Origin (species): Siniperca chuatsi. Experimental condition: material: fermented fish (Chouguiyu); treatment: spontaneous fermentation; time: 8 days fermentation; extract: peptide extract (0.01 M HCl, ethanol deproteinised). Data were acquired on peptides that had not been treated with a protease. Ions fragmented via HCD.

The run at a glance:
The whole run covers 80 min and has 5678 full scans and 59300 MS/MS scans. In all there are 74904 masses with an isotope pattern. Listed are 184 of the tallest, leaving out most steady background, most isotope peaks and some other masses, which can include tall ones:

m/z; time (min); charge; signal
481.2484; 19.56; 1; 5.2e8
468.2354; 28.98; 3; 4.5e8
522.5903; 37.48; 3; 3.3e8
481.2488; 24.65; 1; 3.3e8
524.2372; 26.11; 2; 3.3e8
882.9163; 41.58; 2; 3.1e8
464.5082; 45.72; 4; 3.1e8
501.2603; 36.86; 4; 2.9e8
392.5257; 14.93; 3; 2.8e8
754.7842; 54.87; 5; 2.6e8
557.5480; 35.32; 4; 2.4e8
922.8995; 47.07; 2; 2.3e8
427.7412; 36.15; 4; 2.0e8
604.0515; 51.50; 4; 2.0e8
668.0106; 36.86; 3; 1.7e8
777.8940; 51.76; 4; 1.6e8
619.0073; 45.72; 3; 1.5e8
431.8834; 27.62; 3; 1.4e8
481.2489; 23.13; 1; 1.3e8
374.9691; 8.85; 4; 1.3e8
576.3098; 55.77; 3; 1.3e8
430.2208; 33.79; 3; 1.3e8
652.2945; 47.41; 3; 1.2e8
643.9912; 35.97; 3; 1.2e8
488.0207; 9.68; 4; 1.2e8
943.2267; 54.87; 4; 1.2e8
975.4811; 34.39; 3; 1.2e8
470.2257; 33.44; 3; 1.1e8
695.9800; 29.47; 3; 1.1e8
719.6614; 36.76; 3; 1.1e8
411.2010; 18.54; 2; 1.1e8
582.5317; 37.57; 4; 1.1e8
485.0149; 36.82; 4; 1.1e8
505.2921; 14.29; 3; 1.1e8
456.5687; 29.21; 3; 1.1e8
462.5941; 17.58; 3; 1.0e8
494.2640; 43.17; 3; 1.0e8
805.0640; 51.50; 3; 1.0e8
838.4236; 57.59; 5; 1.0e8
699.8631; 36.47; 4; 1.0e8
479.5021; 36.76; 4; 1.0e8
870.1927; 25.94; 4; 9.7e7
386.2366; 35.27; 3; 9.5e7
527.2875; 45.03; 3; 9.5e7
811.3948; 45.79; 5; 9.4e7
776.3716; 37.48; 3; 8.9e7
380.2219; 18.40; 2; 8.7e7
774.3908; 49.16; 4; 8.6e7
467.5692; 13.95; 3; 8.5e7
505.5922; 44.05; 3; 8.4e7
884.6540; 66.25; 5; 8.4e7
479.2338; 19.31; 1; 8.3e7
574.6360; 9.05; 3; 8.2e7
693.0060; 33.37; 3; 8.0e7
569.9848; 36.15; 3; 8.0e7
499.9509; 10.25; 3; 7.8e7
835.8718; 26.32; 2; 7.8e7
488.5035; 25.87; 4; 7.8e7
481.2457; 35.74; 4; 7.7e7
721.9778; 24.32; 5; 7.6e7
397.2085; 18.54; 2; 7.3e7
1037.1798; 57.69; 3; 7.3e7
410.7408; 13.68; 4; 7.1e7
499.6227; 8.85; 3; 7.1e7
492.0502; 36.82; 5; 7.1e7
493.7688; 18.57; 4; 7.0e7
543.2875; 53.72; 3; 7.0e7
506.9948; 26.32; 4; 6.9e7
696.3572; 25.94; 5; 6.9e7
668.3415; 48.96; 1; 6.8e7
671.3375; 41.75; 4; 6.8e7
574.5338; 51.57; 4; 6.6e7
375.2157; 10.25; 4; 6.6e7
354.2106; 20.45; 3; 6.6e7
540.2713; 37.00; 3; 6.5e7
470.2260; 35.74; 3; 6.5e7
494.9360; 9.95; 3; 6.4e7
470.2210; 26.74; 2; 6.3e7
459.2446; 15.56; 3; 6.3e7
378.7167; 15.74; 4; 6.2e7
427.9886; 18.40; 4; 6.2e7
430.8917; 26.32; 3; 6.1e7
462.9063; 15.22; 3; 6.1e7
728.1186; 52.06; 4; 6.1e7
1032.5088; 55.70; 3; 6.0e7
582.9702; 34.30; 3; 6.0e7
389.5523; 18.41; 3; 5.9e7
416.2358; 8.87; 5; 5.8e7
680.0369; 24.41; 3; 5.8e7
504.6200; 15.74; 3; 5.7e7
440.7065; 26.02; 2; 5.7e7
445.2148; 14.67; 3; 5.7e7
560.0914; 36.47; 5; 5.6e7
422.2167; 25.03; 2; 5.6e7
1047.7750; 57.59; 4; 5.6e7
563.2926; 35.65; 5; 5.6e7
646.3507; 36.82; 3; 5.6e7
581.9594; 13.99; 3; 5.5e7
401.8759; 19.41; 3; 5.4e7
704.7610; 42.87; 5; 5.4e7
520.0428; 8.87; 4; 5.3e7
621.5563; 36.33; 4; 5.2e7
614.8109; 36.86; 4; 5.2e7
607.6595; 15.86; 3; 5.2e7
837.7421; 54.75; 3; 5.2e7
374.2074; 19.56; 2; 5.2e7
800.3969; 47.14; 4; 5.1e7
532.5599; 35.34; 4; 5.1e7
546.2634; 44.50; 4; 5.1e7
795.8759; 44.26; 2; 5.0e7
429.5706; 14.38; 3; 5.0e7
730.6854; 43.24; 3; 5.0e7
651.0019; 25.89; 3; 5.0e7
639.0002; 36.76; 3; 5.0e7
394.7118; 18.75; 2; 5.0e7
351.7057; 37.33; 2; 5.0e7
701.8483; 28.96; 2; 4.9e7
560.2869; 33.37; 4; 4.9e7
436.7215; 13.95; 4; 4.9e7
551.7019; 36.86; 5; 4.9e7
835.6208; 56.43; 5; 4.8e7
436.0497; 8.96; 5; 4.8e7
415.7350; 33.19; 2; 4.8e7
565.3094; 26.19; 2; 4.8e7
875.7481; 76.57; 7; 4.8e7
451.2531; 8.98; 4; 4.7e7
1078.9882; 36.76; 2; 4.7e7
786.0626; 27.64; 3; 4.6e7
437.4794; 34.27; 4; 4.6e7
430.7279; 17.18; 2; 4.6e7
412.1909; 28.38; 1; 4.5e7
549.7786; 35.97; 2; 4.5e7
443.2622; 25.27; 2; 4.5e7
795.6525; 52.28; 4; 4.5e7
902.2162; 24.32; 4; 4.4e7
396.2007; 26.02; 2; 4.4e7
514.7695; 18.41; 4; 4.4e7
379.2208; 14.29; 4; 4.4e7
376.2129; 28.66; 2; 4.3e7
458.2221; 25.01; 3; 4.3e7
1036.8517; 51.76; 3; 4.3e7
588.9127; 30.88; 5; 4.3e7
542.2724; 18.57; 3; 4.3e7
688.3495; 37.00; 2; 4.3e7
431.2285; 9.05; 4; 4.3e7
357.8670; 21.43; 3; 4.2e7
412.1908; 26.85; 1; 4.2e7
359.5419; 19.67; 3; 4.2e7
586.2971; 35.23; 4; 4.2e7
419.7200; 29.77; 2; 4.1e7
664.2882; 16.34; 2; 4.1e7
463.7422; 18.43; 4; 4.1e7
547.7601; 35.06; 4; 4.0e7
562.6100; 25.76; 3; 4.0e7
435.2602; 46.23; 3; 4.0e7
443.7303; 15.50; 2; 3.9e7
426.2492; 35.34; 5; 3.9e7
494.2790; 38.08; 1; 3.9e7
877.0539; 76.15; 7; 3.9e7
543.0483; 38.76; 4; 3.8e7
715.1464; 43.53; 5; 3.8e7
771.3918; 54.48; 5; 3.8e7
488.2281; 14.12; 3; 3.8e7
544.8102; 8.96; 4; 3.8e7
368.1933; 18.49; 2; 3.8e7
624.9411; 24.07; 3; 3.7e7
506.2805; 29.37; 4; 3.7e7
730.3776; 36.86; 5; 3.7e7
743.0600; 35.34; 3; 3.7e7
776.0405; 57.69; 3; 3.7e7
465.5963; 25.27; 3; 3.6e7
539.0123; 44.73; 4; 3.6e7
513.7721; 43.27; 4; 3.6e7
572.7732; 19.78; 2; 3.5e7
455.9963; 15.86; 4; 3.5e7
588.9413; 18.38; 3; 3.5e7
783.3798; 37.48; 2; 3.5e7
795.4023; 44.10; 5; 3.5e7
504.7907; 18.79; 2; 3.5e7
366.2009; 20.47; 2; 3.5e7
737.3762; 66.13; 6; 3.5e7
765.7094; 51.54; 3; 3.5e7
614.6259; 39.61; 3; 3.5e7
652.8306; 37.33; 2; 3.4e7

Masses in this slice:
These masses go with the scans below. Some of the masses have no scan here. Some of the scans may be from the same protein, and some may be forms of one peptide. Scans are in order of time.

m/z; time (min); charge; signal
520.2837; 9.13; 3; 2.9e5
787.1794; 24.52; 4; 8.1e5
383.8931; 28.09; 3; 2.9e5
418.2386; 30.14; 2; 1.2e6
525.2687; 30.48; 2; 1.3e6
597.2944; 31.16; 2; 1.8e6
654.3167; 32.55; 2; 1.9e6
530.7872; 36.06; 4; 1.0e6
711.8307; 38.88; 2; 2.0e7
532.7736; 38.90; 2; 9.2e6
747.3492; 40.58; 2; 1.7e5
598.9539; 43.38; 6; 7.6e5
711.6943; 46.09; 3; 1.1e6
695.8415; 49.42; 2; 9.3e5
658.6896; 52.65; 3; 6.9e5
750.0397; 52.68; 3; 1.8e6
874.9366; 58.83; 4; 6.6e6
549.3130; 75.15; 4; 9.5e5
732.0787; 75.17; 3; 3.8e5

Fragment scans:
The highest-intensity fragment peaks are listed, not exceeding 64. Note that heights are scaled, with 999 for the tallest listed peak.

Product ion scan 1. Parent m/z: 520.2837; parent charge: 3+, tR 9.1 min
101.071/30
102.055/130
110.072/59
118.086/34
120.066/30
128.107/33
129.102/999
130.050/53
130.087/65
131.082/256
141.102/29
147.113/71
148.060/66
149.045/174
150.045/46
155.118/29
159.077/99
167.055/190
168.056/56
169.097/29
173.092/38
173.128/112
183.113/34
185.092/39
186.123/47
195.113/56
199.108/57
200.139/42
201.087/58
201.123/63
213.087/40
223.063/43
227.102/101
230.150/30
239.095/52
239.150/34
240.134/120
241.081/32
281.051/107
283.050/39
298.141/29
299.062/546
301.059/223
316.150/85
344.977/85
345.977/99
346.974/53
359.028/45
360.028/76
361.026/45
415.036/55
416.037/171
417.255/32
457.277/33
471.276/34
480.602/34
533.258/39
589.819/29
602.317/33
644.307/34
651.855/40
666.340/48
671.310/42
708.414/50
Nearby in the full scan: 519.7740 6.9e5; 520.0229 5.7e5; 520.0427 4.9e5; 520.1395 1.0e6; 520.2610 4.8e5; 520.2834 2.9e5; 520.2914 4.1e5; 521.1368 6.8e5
Putative IDs: unassigned

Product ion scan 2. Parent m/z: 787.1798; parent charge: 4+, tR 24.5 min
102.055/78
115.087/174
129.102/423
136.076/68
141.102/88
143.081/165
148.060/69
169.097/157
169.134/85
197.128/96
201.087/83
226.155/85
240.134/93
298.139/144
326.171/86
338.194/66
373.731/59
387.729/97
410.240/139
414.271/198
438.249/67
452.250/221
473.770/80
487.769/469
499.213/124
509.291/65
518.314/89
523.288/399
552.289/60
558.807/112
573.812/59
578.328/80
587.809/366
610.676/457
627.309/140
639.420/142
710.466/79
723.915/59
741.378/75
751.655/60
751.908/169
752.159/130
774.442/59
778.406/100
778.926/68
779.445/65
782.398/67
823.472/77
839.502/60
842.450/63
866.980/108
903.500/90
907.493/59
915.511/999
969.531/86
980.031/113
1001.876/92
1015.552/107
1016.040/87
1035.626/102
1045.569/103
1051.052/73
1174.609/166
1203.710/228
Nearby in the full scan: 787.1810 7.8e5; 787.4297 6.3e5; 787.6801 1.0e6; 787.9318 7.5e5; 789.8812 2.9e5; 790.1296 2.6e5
Putative IDs: no reliable match

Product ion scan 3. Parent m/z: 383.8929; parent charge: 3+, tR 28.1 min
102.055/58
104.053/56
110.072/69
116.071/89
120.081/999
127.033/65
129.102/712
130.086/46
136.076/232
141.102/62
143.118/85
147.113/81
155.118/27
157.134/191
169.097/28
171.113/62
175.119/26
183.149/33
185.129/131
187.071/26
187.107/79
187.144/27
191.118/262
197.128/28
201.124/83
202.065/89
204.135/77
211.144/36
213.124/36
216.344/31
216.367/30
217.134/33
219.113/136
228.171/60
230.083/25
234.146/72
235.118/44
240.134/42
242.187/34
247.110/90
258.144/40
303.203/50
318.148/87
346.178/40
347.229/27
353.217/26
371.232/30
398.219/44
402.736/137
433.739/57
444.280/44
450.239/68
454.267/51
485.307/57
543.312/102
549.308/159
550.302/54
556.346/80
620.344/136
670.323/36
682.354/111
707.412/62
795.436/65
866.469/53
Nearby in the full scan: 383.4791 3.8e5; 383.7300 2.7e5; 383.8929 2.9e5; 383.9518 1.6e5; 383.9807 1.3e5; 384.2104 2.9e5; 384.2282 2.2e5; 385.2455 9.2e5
Putative IDs: {"VALALSEKYR": 0.90}
Ion assignments:
imm(E)	102.055
imm(Y)	136.076
a2	143.118
b2	171.113
y1	175.119
y6++	398.219
y7++	433.739
y5	682.354
y6	795.436
y7	866.469

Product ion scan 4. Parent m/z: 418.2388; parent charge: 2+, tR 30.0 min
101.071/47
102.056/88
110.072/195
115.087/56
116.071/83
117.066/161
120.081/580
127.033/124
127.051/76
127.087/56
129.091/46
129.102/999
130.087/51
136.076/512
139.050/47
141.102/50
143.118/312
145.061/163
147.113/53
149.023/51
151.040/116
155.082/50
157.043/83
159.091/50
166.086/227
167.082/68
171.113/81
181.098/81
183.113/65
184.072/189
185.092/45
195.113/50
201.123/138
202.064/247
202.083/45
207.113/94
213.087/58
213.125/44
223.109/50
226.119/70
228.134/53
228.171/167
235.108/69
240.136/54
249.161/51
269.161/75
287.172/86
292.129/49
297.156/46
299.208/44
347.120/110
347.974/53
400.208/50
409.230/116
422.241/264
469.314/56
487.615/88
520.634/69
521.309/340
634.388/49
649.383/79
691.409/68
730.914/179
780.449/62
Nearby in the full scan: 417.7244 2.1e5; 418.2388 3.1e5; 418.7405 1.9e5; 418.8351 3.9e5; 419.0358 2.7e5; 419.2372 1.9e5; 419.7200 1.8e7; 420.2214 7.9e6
Putative IDs: {"GSGLVKAGF": 0.99}
Ion assignments:
a2	117.066
imm(F)	120.081
b2-H2O	127.051
b2	145.061
y1	166.086
b3-H2O	184.072
b3	202.083
y2	223.109
b4-H2O	297.156
internal-VKA	299.208
prec-H2O++	409.230
y4	422.241
y5	521.309
y6	634.388
y7	691.409

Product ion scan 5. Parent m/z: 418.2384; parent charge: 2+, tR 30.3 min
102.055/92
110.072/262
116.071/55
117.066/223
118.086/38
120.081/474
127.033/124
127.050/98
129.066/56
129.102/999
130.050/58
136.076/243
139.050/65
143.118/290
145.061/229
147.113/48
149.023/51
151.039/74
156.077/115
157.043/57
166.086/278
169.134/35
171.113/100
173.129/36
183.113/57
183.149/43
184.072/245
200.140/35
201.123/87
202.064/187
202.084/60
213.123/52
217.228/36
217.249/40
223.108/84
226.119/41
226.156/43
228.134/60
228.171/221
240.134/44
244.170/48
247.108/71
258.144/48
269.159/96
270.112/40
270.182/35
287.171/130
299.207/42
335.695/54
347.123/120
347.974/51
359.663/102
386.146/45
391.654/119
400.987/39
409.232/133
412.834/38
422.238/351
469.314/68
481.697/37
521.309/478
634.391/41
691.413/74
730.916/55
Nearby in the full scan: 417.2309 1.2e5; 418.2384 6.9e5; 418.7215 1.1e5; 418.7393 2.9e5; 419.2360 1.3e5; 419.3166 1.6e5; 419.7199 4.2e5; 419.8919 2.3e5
Same precursor as scan 4 and at about the same time. The peaks in common include that scan's b2, b3, y1, y2, y4, y5, y6 and y7.
Putative IDs: {"GSGLVKAGF": 0.99}
Ion assignments:
a2	117.066
imm(F)	120.081
b2-H2O	127.050
b2	145.061
y1	166.086
b3-H2O	184.072
b3	202.084
y2	223.108
internal-SGL-H2O	240.134
internal-SGL	258.144
internal-GLV	270.182
internal-VKA	299.207
b8++	335.695
prec-H2O++	409.232
y4	422.238
y5	521.309
y6	634.391
y7	691.413

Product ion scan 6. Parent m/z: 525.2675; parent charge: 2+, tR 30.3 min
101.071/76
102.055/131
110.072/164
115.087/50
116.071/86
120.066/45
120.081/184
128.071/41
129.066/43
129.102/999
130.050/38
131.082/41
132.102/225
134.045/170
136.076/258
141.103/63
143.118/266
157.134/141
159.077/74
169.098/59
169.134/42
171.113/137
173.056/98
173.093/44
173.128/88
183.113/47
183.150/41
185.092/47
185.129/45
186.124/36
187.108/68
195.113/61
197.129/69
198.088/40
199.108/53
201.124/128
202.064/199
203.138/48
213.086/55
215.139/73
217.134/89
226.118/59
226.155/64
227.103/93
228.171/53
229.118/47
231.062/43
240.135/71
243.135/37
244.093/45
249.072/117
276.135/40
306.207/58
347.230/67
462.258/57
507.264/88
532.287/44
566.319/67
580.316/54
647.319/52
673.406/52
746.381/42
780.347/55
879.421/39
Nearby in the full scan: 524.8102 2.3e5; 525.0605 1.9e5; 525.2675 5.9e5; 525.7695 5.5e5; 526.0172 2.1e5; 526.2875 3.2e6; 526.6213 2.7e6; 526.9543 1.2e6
Putative IDs: {"GLVKAGFAGDD": 0.85}
Ion assignments:
imm(F)	120.081
y1	134.045
a2	143.118
b2	171.113
b5-H2O++	226.155
y2-H2O	231.062
y2	249.072
b7	673.406
y8	780.347
y9	879.421

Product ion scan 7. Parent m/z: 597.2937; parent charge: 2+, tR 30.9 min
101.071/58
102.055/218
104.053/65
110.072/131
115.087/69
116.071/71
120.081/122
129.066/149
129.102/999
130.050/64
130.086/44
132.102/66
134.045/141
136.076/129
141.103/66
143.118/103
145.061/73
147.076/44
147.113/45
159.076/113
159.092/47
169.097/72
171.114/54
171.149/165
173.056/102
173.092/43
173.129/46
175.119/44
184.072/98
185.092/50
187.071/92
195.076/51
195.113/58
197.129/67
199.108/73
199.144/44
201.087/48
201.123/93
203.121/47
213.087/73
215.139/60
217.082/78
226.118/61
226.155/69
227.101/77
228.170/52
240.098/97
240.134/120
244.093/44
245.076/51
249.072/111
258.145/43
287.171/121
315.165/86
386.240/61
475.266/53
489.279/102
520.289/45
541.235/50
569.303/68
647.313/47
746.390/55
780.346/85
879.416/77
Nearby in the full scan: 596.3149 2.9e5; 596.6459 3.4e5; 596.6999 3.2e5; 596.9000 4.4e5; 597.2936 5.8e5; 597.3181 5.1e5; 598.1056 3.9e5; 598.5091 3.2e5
Relative to scan 6, this peptide measures about 144.05 Da heavier. Recurring here: scan 6's y1, y2, y8 and y9. Moved by the same mass: scan 6's b2 to 315.165 (b4 here).
Putative IDs: {"GSGLVKAGFAGDD": 0.90}
Ion assignments:
imm(F)	120.081
y1	134.045
b2	145.061
b3-H2O	184.072
y2	249.072
a4	287.171
b4	315.165
y8	780.346
y9	879.416

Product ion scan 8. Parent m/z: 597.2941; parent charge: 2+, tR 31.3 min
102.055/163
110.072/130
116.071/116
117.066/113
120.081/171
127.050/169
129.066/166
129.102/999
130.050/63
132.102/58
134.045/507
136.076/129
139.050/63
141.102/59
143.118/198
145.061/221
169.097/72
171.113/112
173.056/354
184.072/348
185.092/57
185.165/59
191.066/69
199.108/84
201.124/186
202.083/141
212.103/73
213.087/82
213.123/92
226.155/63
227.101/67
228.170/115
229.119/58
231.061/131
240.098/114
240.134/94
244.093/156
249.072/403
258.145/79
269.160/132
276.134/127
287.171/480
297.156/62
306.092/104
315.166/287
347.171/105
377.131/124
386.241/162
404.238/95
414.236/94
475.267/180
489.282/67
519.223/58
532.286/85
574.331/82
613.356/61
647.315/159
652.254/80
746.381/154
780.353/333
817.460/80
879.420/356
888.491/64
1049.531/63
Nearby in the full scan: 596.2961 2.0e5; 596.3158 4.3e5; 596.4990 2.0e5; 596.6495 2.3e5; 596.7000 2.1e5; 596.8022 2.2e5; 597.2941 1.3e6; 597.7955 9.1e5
Same precursor as scan 7 and at about the same time. Shared peaks include scan 7's b2, b4, y1, y2, y8 and y9.
Putative IDs: {"GSGLVKAGFAGDD": 0.99}
Ion assignments:
a2	117.066
imm(F)	120.081
b2-H2O	127.050
y1	134.045
b2	145.061
b3-H2O	184.072
b3	202.083
y2-H2O	231.061
internal-SGL-H2O	240.134
internal-AGD	244.093
y2	249.072
internal-SGL	258.145
internal-AGF	276.134
a4	287.171
b4-H2O	297.156
y3	306.092
b4	315.166
internal-AGFA	347.171
y4	377.131
a5	386.241
b5	414.236
y7	652.254
y8	780.353
b9	817.460
y9	879.420
b10	888.491
y11	1049.531

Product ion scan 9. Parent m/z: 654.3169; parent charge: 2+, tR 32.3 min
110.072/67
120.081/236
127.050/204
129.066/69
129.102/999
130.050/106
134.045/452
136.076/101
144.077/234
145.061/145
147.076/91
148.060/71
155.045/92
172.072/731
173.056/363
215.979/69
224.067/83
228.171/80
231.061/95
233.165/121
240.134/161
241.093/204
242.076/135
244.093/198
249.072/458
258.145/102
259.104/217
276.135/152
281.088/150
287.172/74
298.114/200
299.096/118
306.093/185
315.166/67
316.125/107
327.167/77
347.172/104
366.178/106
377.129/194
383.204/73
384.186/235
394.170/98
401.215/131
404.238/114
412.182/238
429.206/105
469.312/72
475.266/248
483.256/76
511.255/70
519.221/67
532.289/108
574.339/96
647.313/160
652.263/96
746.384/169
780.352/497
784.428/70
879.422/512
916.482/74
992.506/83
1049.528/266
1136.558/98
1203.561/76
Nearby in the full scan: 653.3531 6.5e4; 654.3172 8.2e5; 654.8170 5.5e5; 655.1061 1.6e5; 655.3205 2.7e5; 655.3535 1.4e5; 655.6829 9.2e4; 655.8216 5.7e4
Compared with scan 8, this peptide measures about 114.05 Da heavier. The peaks in common include scan 8's y1, y2, y3, y4, y7, y8, y9 and y11. Moved by the same mass: that scan's b2 to 259.104 (b3 here), b3 to 316.125 (b4 here), b4 to 429.206 (b5 here).
Putative IDs: {"NGSGLVKAGFAGDD": 0.99}
Ion assignments:
imm(F)	120.081
internal-GS-H2O	127.050
internal-AG	129.066
y1	134.045
a2	144.077
internal-GS	145.061
b2-NH3	155.045
b2	172.072
internal-GD	173.056
internal-VK	228.171
y2-H2O	231.061
internal-SGL-H2O	240.134
b3-H2O	241.093
b3-NH3	242.076
internal-AGD	244.093
y2	249.072
internal-SGL	258.145
b3	259.104
internal-AGF	276.135
b4-H2O	298.114
b4-NH3	299.096
y3	306.093
internal-GSGL	315.166
b4	316.125
internal-AGFA	347.172
y4	377.129
a5	401.215
b5-NH3	412.182
b5	429.206
b6-NH3	511.255
y7	652.263
y8	780.352
b9	784.428
y9	879.422
y10	992.506
y11	1049.528
y12	1136.558

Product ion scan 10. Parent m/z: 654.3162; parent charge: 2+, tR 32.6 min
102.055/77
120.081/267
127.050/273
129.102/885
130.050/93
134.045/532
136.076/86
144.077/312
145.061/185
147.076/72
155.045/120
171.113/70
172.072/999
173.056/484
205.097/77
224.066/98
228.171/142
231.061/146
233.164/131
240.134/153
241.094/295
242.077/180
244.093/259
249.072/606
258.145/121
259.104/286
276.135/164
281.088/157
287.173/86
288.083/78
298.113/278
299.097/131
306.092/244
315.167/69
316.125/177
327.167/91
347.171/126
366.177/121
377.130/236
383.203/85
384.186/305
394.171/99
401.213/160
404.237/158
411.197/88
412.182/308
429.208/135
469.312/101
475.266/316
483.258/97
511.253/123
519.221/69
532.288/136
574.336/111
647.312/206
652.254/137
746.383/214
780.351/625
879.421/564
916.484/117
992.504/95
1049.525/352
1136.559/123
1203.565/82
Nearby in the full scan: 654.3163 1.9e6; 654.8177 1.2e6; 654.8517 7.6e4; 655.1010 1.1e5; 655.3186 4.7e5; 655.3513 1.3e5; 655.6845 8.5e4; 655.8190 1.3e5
The same precursor as scan 9 and at about the same time. The peaks in common include that scan's y3, y4, y7, y8, y9, y10, y11 and y12.
Putative IDs: {"NGSGLVKAGFAGDD": 0.99}
Ion assignments:
imm(F)	120.081
internal-GS-H2O	127.050
y1	134.045
a2	144.077
internal-GS	145.061
b2-NH3	155.045
internal-GL	171.113
b2	172.072
internal-GD	173.056
internal-GF	205.097
internal-VK	228.171
y2-H2O	231.061
internal-SGL-H2O	240.134
b3-H2O	241.094
b3-NH3	242.077
internal-AGD	244.093
y2	249.072
internal-SGL	258.145
b3	259.104
internal-AGF	276.135
y3-H2O	288.083
b4-H2O	298.113
b4-NH3	299.097
y3	306.092
internal-GSGL	315.167
b4	316.125
internal-AGFA	347.171
y4	377.130
a5	401.213
b5-H2O	411.197
b5-NH3	412.182
b5	429.208
b6-NH3	511.253
y7	652.254
y8	780.351
y9	879.421
y10	992.504
y11	1049.525
y12	1136.559

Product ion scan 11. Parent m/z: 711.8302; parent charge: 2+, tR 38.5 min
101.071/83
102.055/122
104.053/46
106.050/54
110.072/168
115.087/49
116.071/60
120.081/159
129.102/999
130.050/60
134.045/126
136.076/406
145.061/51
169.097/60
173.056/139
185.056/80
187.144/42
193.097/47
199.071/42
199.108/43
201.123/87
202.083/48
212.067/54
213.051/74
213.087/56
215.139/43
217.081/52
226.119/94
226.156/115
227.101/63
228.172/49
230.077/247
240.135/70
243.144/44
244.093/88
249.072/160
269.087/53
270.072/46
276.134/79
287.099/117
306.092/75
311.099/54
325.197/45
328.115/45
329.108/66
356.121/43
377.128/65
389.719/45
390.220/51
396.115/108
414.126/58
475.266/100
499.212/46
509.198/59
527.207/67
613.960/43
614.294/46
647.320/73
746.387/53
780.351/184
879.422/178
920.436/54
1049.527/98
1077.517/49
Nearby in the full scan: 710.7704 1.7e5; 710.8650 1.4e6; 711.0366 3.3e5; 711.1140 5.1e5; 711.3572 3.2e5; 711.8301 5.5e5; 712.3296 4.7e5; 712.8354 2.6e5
Compared with scan 9, this peptide measures about 115.03 Da heavier. Shared peaks include that scan's y1, y2, y3, y4, y8, y9 and y11. Moved by the same mass: that scan's b2 to 287.099 (b3 here).
Putative IDs: {"DNGSGLVKAGFAGDD": 0.99}
Ion assignments:
imm(F)	120.081
y1	134.045
a2	202.083
b2-H2O	212.067
b2-NH3	213.051
b2	230.077
internal-AGD	244.093
y2	249.072
b3-H2O	269.087
b3-NH3	270.072
internal-AGF	276.134
b3	287.099
y3	306.092
b4-H2O	356.121
y4	377.128
b5-NH3	414.126
b6-NH3	527.207
y8	780.351
y9	879.422
y11	1049.527

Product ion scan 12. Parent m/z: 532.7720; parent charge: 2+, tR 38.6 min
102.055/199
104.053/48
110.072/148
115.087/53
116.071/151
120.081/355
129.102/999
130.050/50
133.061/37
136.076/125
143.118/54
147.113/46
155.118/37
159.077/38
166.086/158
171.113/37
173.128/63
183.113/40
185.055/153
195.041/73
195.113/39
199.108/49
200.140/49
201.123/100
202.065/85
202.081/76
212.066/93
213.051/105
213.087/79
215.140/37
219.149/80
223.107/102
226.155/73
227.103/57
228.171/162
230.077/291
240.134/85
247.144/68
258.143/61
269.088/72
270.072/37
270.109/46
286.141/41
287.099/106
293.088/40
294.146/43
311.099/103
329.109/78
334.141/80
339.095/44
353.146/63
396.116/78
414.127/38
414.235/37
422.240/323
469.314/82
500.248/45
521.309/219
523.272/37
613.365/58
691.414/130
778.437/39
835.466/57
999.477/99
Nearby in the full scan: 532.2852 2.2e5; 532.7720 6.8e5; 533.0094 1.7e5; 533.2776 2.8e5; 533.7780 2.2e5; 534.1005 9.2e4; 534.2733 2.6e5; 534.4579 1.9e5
Compared with scan 4, this peptide measures about 229.07 Da heavier. Recurring here: that scan's y1, y2, y4, y5 and y7.
Putative IDs: {"DNGSGLVKAGF": 0.99}
Ion assignments:
imm(F)	120.081
y1	166.086
a2	202.081
b2-H2O	212.066
b2-NH3	213.051
y2	223.107
b2	230.077
internal-SGL-H2O	240.134
internal-SGL	258.143
b3-H2O	269.088
b3-NH3	270.072
b3	287.099
y3	294.146
b5-NH3	414.127
y4	422.240
y5	521.309
y7	691.414
y9	835.466

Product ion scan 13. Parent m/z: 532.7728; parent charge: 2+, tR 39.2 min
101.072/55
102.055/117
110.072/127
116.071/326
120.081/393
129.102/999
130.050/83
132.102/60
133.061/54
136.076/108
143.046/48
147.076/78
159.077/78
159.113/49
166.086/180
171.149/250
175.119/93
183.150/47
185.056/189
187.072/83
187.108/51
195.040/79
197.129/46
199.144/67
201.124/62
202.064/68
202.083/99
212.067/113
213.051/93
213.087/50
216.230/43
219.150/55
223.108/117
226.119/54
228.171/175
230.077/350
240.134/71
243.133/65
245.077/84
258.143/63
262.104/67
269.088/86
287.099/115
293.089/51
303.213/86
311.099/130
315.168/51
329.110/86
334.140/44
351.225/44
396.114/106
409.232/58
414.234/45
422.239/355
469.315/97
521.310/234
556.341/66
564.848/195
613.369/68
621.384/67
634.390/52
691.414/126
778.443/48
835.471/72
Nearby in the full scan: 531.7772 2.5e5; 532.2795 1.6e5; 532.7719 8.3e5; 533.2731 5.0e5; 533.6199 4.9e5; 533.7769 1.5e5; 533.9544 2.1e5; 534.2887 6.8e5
The same precursor as scan 12. Recurring here: that scan's b2, b3, y1, y2, y4, y5, y7 and y9.
Putative IDs: {"DNGSGLVKAGF": 0.99}
Ion assignments:
imm(F)	120.081
y1	166.086
a2	202.083
b2-H2O	212.067
b2-NH3	213.051
y2	223.108
b2	230.077
internal-SGL-H2O	240.134
internal-SGL	258.143
b3-H2O	269.088
b3	287.099
internal-GSGL	315.168
y9-H2O++	409.232
y4	422.239
y5	521.310
y6	634.390
y7	691.414
y8	778.443
y9	835.471

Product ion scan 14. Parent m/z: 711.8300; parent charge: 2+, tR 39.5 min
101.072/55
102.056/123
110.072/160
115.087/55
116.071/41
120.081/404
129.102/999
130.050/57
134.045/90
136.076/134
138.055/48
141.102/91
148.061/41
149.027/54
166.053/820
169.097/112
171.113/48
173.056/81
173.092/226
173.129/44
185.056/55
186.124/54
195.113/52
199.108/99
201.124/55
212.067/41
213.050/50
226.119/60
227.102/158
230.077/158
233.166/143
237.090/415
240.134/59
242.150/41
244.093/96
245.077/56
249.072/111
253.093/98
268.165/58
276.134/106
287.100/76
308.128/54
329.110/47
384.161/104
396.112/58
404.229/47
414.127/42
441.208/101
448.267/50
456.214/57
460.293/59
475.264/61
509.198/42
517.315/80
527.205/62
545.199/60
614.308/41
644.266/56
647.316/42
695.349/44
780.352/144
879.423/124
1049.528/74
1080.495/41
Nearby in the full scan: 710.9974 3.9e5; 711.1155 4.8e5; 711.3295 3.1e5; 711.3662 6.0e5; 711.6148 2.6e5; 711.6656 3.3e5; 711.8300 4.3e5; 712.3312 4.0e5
Same precursor as scan 11. Shared peaks include scan 11's b2, b3, y1, y2, y8, y9 and y11.
Putative IDs: {"DNGSGLVKAGFAGDD": 0.99}
Ion assignments:
imm(F)	120.081
y1	134.045
b2-H2O	212.067
b2-NH3	213.050
b2	230.077
y2	249.072
b3	287.100
b5-NH3	414.127
b6-NH3	527.205
y8	780.352
y9	879.423
y11	1049.528

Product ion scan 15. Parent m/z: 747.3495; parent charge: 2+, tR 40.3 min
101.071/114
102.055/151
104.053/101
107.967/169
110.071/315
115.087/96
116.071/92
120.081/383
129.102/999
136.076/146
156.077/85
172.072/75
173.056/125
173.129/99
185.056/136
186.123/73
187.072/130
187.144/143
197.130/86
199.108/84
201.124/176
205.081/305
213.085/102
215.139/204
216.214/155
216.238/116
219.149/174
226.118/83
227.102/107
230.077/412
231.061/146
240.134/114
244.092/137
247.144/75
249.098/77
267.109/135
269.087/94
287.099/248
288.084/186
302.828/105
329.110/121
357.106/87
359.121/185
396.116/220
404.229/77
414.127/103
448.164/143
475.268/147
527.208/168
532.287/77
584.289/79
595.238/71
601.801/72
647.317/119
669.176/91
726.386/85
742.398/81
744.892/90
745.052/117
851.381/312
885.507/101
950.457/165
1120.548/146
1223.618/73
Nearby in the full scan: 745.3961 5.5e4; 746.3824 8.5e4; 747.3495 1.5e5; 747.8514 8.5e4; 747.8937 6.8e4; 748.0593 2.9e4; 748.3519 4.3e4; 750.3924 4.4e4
Compared with scan 11, this peptide measures about 71.04 Da heavier. Shared peaks include that scan's b2 and b3. Shifted by that mass: scan 11's y1 to 205.081 (y2 here), y4 to 448.164 (y5 here), y8 to 851.381 (y9 here), y9 to 950.457 (y10 here), y11 to 1120.548 (y12 here).
Putative IDs: {"DNGSGLVKAGFAGDDA": 0.99}
Ion assignments:
imm(F)	120.081
y2-H2O	187.072
y2	205.081
b2	230.077
internal-AGD	244.092
b3-H2O	269.087
b3	287.099
internal-GDD	288.084
b4-NH3	357.106
y4-H2O	359.121
internal-KAGF	404.229
b5-NH3	414.127
y5	448.164
b6-NH3	527.208
y6	595.238
y9	851.381
y10	950.457
y12	1120.548

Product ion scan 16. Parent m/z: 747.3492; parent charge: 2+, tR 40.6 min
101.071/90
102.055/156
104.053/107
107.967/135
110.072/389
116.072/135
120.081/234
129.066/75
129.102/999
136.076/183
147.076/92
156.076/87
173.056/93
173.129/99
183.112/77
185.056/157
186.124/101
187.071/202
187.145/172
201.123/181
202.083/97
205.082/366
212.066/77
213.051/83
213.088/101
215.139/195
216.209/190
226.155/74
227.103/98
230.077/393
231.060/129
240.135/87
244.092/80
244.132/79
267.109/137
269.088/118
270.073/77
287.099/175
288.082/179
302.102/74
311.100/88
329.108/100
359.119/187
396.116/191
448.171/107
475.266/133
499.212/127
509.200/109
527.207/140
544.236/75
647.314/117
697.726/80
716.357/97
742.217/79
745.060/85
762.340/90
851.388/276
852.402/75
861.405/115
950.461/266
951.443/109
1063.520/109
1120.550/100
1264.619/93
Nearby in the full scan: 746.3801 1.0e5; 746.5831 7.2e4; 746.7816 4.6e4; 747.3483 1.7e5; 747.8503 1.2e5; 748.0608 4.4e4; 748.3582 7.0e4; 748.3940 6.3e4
Same precursor as scan 15 and at about the same time. The peaks in common include that scan's b2, b3, y2, y5, y9 and y10.
Putative IDs: {"DNGSGLVKAGFAGDDA": 0.90}
Ion assignments:
imm(F)	120.081
y2-H2O	187.071
a2	202.083
y2	205.082
b2-H2O	212.066
b2-NH3	213.051
b2	230.077
internal-AGD	244.092
b3-H2O	269.088
b3-NH3	270.073
b3	287.099
internal-GDD	288.082
y3-H2O	302.102
y4-H2O	359.119
y5	448.171
b6-NH3	527.207
b6	544.236
y9	851.388
y10	950.461
y14	1264.619

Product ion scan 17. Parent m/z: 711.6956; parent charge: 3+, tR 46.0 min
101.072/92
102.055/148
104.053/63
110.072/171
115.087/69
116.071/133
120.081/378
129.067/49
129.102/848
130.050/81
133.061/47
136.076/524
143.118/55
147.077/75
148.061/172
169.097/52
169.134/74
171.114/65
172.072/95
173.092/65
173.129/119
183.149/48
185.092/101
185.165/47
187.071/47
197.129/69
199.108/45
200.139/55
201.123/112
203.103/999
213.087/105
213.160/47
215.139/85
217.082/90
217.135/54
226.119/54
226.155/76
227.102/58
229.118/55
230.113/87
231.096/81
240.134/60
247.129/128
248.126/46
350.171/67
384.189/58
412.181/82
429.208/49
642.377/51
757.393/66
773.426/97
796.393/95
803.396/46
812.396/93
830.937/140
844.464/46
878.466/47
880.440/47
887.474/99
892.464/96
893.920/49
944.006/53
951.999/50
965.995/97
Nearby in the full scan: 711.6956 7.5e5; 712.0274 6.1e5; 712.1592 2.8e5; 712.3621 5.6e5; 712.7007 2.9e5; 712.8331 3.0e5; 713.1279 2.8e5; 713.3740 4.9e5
Putative IDs: {"NGSGLVKAGFAGDDAPRAVFPS": 0.90}
Ion assignments:
imm(F)	120.081
b2	172.072
y2-H2O	185.092
y2	203.103
y3	350.171
b5-NH3	412.181
b5	429.208
y7	773.426
y16++	803.396
y8	844.464
b19++	892.464
b20++	965.995

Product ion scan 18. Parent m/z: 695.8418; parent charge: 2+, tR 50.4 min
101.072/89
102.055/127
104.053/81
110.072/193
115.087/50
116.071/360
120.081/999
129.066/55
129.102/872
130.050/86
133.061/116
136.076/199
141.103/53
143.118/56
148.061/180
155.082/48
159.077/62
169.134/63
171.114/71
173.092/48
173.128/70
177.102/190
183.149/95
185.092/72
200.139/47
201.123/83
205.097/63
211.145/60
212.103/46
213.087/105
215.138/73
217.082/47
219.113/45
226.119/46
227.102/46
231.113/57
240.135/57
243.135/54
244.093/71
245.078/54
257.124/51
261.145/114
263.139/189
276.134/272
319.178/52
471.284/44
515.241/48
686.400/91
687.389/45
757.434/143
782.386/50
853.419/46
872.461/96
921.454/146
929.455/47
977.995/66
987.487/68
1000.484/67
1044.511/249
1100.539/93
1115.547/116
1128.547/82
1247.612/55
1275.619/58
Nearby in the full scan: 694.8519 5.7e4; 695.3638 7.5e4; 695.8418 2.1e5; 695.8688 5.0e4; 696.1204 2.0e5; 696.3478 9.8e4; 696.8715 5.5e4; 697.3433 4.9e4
Putative IDs: {"AGFAGDDAPRAVFP": 0.99}
Ion assignments:
a2	101.072
y1	116.071
imm(F)	120.081
b2	129.066
internal-AGD	244.093
y2	263.139
b3	276.134
b11++	515.241
y6	686.400
y7	757.434
y8	872.461
y9	987.487
y10	1044.511
y11	1115.547
b12	1128.547
a13	1247.612
b13	1275.619

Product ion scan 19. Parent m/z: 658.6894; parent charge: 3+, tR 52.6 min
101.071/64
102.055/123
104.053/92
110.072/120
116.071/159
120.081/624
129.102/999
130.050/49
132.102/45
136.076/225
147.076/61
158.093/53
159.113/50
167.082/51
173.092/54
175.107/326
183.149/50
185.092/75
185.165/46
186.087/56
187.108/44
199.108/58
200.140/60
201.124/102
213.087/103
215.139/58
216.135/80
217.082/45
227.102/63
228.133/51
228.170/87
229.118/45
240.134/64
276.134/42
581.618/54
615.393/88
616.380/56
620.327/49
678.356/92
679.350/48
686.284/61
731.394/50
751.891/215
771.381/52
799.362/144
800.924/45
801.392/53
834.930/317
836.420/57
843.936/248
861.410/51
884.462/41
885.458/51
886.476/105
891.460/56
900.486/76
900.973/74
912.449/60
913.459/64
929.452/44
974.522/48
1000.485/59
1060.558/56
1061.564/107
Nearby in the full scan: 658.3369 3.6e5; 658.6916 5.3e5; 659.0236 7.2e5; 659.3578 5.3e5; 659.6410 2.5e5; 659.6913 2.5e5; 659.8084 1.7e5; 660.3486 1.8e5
Putative IDs: {"VKAGFAGDDAPRAVFPSIVG": 0.90}
Ion assignments:
imm(F)	120.081
y2	175.107
b2	228.170
internal-AGF	276.134
b14++	678.356
b15++	751.891
b17-H2O++	834.930
b17++	843.936
b9	861.410

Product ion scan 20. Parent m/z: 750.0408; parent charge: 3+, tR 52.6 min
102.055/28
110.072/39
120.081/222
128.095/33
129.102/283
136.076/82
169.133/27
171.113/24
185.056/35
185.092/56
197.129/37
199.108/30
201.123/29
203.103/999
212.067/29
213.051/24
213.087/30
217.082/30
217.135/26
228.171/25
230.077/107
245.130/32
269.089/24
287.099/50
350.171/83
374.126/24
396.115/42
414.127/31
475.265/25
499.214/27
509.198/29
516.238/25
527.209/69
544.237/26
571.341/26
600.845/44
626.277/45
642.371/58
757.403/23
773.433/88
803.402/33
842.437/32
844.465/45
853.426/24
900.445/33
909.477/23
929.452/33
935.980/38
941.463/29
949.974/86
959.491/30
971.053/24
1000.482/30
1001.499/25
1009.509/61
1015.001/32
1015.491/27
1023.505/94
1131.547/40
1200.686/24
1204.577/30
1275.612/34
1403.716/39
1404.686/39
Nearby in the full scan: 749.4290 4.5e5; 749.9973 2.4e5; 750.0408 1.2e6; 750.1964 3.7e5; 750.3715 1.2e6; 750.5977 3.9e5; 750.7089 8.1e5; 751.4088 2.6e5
Against scan 17, the neutral mass is about 115.04 Da heavier. Shared peaks include that scan's y2, y3, y7, y8 and y16++. Moved by the same mass, divided by the ion's charge: that scan's b2 to 287.099 (b3 here), b5 to 544.237 (b6 here), b19++ to 949.974 (b20++ here), b20++ to 1023.505 (b21++ here).
Putative IDs: {"DNGSGLVKAGFAGDDAPRAVFPS": 0.99}
Ion assignments:
imm(F)	120.081
internal-GL	171.113
y2-H2O	185.092
y2	203.103
b2-H2O	212.067
b2-NH3	213.051
internal-FP-CO	217.135
internal-VK	228.171
b2	230.077
internal-FP	245.130
b3-H2O	269.089
b3	287.099
y3	350.171
b4	374.126
b5-NH3	414.127
a6	516.238
b6-NH3	527.209
b6	544.237
b7-NH3	626.277
y7	773.433
y16++	803.402
b9	842.437
y8	844.465
b19++	900.445
y18++	909.477
b20-NH3++	941.463
b20++	949.974
y9	959.491
y21-NH3++	1001.499
b21-NH3++	1015.001
b21++	1023.505
y11	1131.547

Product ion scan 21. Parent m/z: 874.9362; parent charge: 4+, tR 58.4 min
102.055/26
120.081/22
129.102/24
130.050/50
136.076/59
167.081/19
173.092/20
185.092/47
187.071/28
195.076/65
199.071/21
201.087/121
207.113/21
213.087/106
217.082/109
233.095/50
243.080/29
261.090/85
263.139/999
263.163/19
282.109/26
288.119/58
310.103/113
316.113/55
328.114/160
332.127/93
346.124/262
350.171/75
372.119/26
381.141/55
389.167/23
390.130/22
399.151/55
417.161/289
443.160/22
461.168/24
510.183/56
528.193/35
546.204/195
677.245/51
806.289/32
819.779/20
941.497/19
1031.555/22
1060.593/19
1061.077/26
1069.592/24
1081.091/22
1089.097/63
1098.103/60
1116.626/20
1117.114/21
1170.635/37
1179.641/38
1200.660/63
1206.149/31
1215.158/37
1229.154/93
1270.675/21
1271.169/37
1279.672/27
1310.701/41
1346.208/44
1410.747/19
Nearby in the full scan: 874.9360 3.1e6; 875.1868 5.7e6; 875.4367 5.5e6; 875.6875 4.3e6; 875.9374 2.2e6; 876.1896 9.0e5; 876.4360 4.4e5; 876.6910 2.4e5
Putative IDs: none found

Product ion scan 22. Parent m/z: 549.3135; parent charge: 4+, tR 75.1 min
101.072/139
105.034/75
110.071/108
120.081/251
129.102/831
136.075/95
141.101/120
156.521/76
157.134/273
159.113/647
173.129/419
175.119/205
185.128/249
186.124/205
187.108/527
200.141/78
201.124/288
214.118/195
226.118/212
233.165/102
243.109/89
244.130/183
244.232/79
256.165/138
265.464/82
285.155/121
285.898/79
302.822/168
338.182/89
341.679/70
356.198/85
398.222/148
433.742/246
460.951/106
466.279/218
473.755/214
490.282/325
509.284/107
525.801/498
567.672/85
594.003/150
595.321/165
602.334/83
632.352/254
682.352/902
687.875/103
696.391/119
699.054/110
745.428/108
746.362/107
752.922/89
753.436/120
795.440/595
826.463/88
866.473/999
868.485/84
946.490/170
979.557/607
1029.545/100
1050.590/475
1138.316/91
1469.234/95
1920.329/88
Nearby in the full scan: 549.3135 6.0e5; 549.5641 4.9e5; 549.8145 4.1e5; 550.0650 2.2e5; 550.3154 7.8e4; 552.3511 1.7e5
Compared with scan 3, the neutral mass is about 1044.57 Da heavier. Recurring here: scan 3's y1, y5, y6, y6++, y7 and y7++.
Putative IDs: {"VSIDKFLQNVALALSEKYR": 0.99}
Ion assignments:
imm(Q)	101.072
imm(F)	120.081
imm(Y)	136.075
internal-AL-CO	157.134
a2	159.113
internal-SI-CO	173.129
y1	175.119
internal-AL	185.128
internal-NV-CO	186.124
b2	187.108
internal-SI	201.124
internal-NV	214.118
internal-QN	243.109
internal-DK	244.130
internal-ALA	256.165
internal-NVA	285.155
y2	338.182
y5++	341.679
y6++	398.222
y7++	433.742
y3	466.279
y8++	490.282
y9++	525.801
y15+++	594.003
y4	595.321
y11++	632.352
y5	682.352
y12-NH3++	687.875
y12++	696.391
y18+++	699.054
y13++	752.922
y6	795.440
y14++	826.463
y7	866.473
y8	979.557
y9	1050.590

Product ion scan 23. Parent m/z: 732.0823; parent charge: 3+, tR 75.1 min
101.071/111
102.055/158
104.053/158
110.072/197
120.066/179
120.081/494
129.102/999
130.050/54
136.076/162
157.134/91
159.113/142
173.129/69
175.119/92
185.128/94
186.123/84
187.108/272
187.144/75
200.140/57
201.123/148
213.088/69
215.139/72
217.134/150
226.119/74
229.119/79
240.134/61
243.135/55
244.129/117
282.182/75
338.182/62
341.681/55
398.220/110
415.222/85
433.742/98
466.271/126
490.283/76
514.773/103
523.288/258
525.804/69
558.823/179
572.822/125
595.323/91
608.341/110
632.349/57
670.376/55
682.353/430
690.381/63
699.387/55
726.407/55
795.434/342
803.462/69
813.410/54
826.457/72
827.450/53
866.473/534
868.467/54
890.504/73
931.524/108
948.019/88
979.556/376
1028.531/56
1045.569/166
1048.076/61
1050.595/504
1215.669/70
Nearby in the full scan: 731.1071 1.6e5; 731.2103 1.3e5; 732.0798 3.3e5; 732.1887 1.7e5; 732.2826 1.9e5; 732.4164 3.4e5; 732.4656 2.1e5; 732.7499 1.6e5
The same neutral mass as scan 22, in a different charge state and at about the same time. Shared peaks include scan 22's y7, y7++, y8, y8++, y9, y9++, y11++ and y14++.
Putative IDs: {"VSIDKFLQNVALALSEKYR": 0.99}
Ion assignments:
imm(Q)	101.071
imm(E)	102.055
imm(F)	120.081
imm(Y)	136.076
internal-AL-CO	157.134
a2	159.113
internal-SI-CO	173.129
y1	175.119
internal-AL	185.128
b2	187.108
internal-SI	201.123
internal-ID	229.119
internal-DK	244.129
b3-H2O	282.182
y2	338.182
y5++	341.681
y6++	398.220
b4	415.222
y7++	433.742
y3	466.271
y8++	490.283
b9-NH3++	514.773
b9++	523.288
y9++	525.804
b10++	572.822
y4	595.323
b11++	608.341
y11++	632.349
y5	682.353
b6	690.381
prec-NH3+++	726.407
y6	795.434
b7	803.462
y14++	826.457
y7	866.473
y15++	890.504
b8	931.524
y16++	948.019
y8	979.556
b9-NH3	1028.531
b9	1045.569
y18++	1048.076
y9	1050.595
b11	1215.669

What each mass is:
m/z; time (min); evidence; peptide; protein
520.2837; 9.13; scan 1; not assigned; -
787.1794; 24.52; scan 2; not assigned; -
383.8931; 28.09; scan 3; VALALSEKYR; Hemoglobin alpha-A chain (Q2KKV0) (or a close relative)
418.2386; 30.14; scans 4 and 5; GSGLVKAGF; Skeletal muscle alpha-actin (Q6TKP3)
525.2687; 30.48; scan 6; GLVKAGFAGDD; Skeletal muscle alpha-actin (Q6TKP3)
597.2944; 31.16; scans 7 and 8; GSGLVKAGFAGDD; Skeletal muscle alpha-actin (Q6TKP3)
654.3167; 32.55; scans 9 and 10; NGSGLVKAGFAGDD; Skeletal muscle alpha-actin (Q6TKP3)
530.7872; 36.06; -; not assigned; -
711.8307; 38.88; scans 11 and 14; DNGSGLVKAGFAGDD; Skeletal muscle alpha-actin (Q6TKP3)
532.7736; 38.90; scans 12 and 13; DNGSGLVKAGF; Skeletal muscle alpha-actin (Q6TKP3)
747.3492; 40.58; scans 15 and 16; DNGSGLVKAGFAGDDA; Skeletal muscle alpha-actin (Q6TKP3)
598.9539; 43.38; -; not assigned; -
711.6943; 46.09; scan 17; NGSGLVKAGFAGDDAPRAVFPS; Skeletal muscle alpha-actin (Q6TKP3)
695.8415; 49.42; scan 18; AGFAGDDAPRAVFP; Skeletal muscle alpha-actin (Q6TKP3)
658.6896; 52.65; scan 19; VKAGFAGDDAPRAVFPSIVG; Skeletal muscle alpha-actin (Q6TKP3)
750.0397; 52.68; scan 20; DNGSGLVKAGFAGDDAPRAVFPS; Skeletal muscle alpha-actin (Q6TKP3)
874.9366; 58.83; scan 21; not assigned; -
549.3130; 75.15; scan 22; VSIDKFLQNVALALSEKYR; Hemoglobin alpha-A chain (Q2KKV0) (or a close relative)
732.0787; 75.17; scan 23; VSIDKFLQNVALALSEKYR; Hemoglobin alpha-A chain (Q2KKV0) (or a close relative)

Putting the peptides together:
- Scans 3, 22 and 23: 2 peptides of Hemoglobin alpha-A chain (Q2KKV0, Siniperca chuatsi). These scans cover residues 11-29 of its 29 residues.
- Scans 4, 5, 6, 7, 8, 9, 10, 11, 12, 13, 14, 15, 16, 17, 18, 19 and 20: 11 peptides of Skeletal muscle alpha-actin (Q6TKP3, Siniperca chuatsi). These scans cover residues 13-38 of its 377 residues.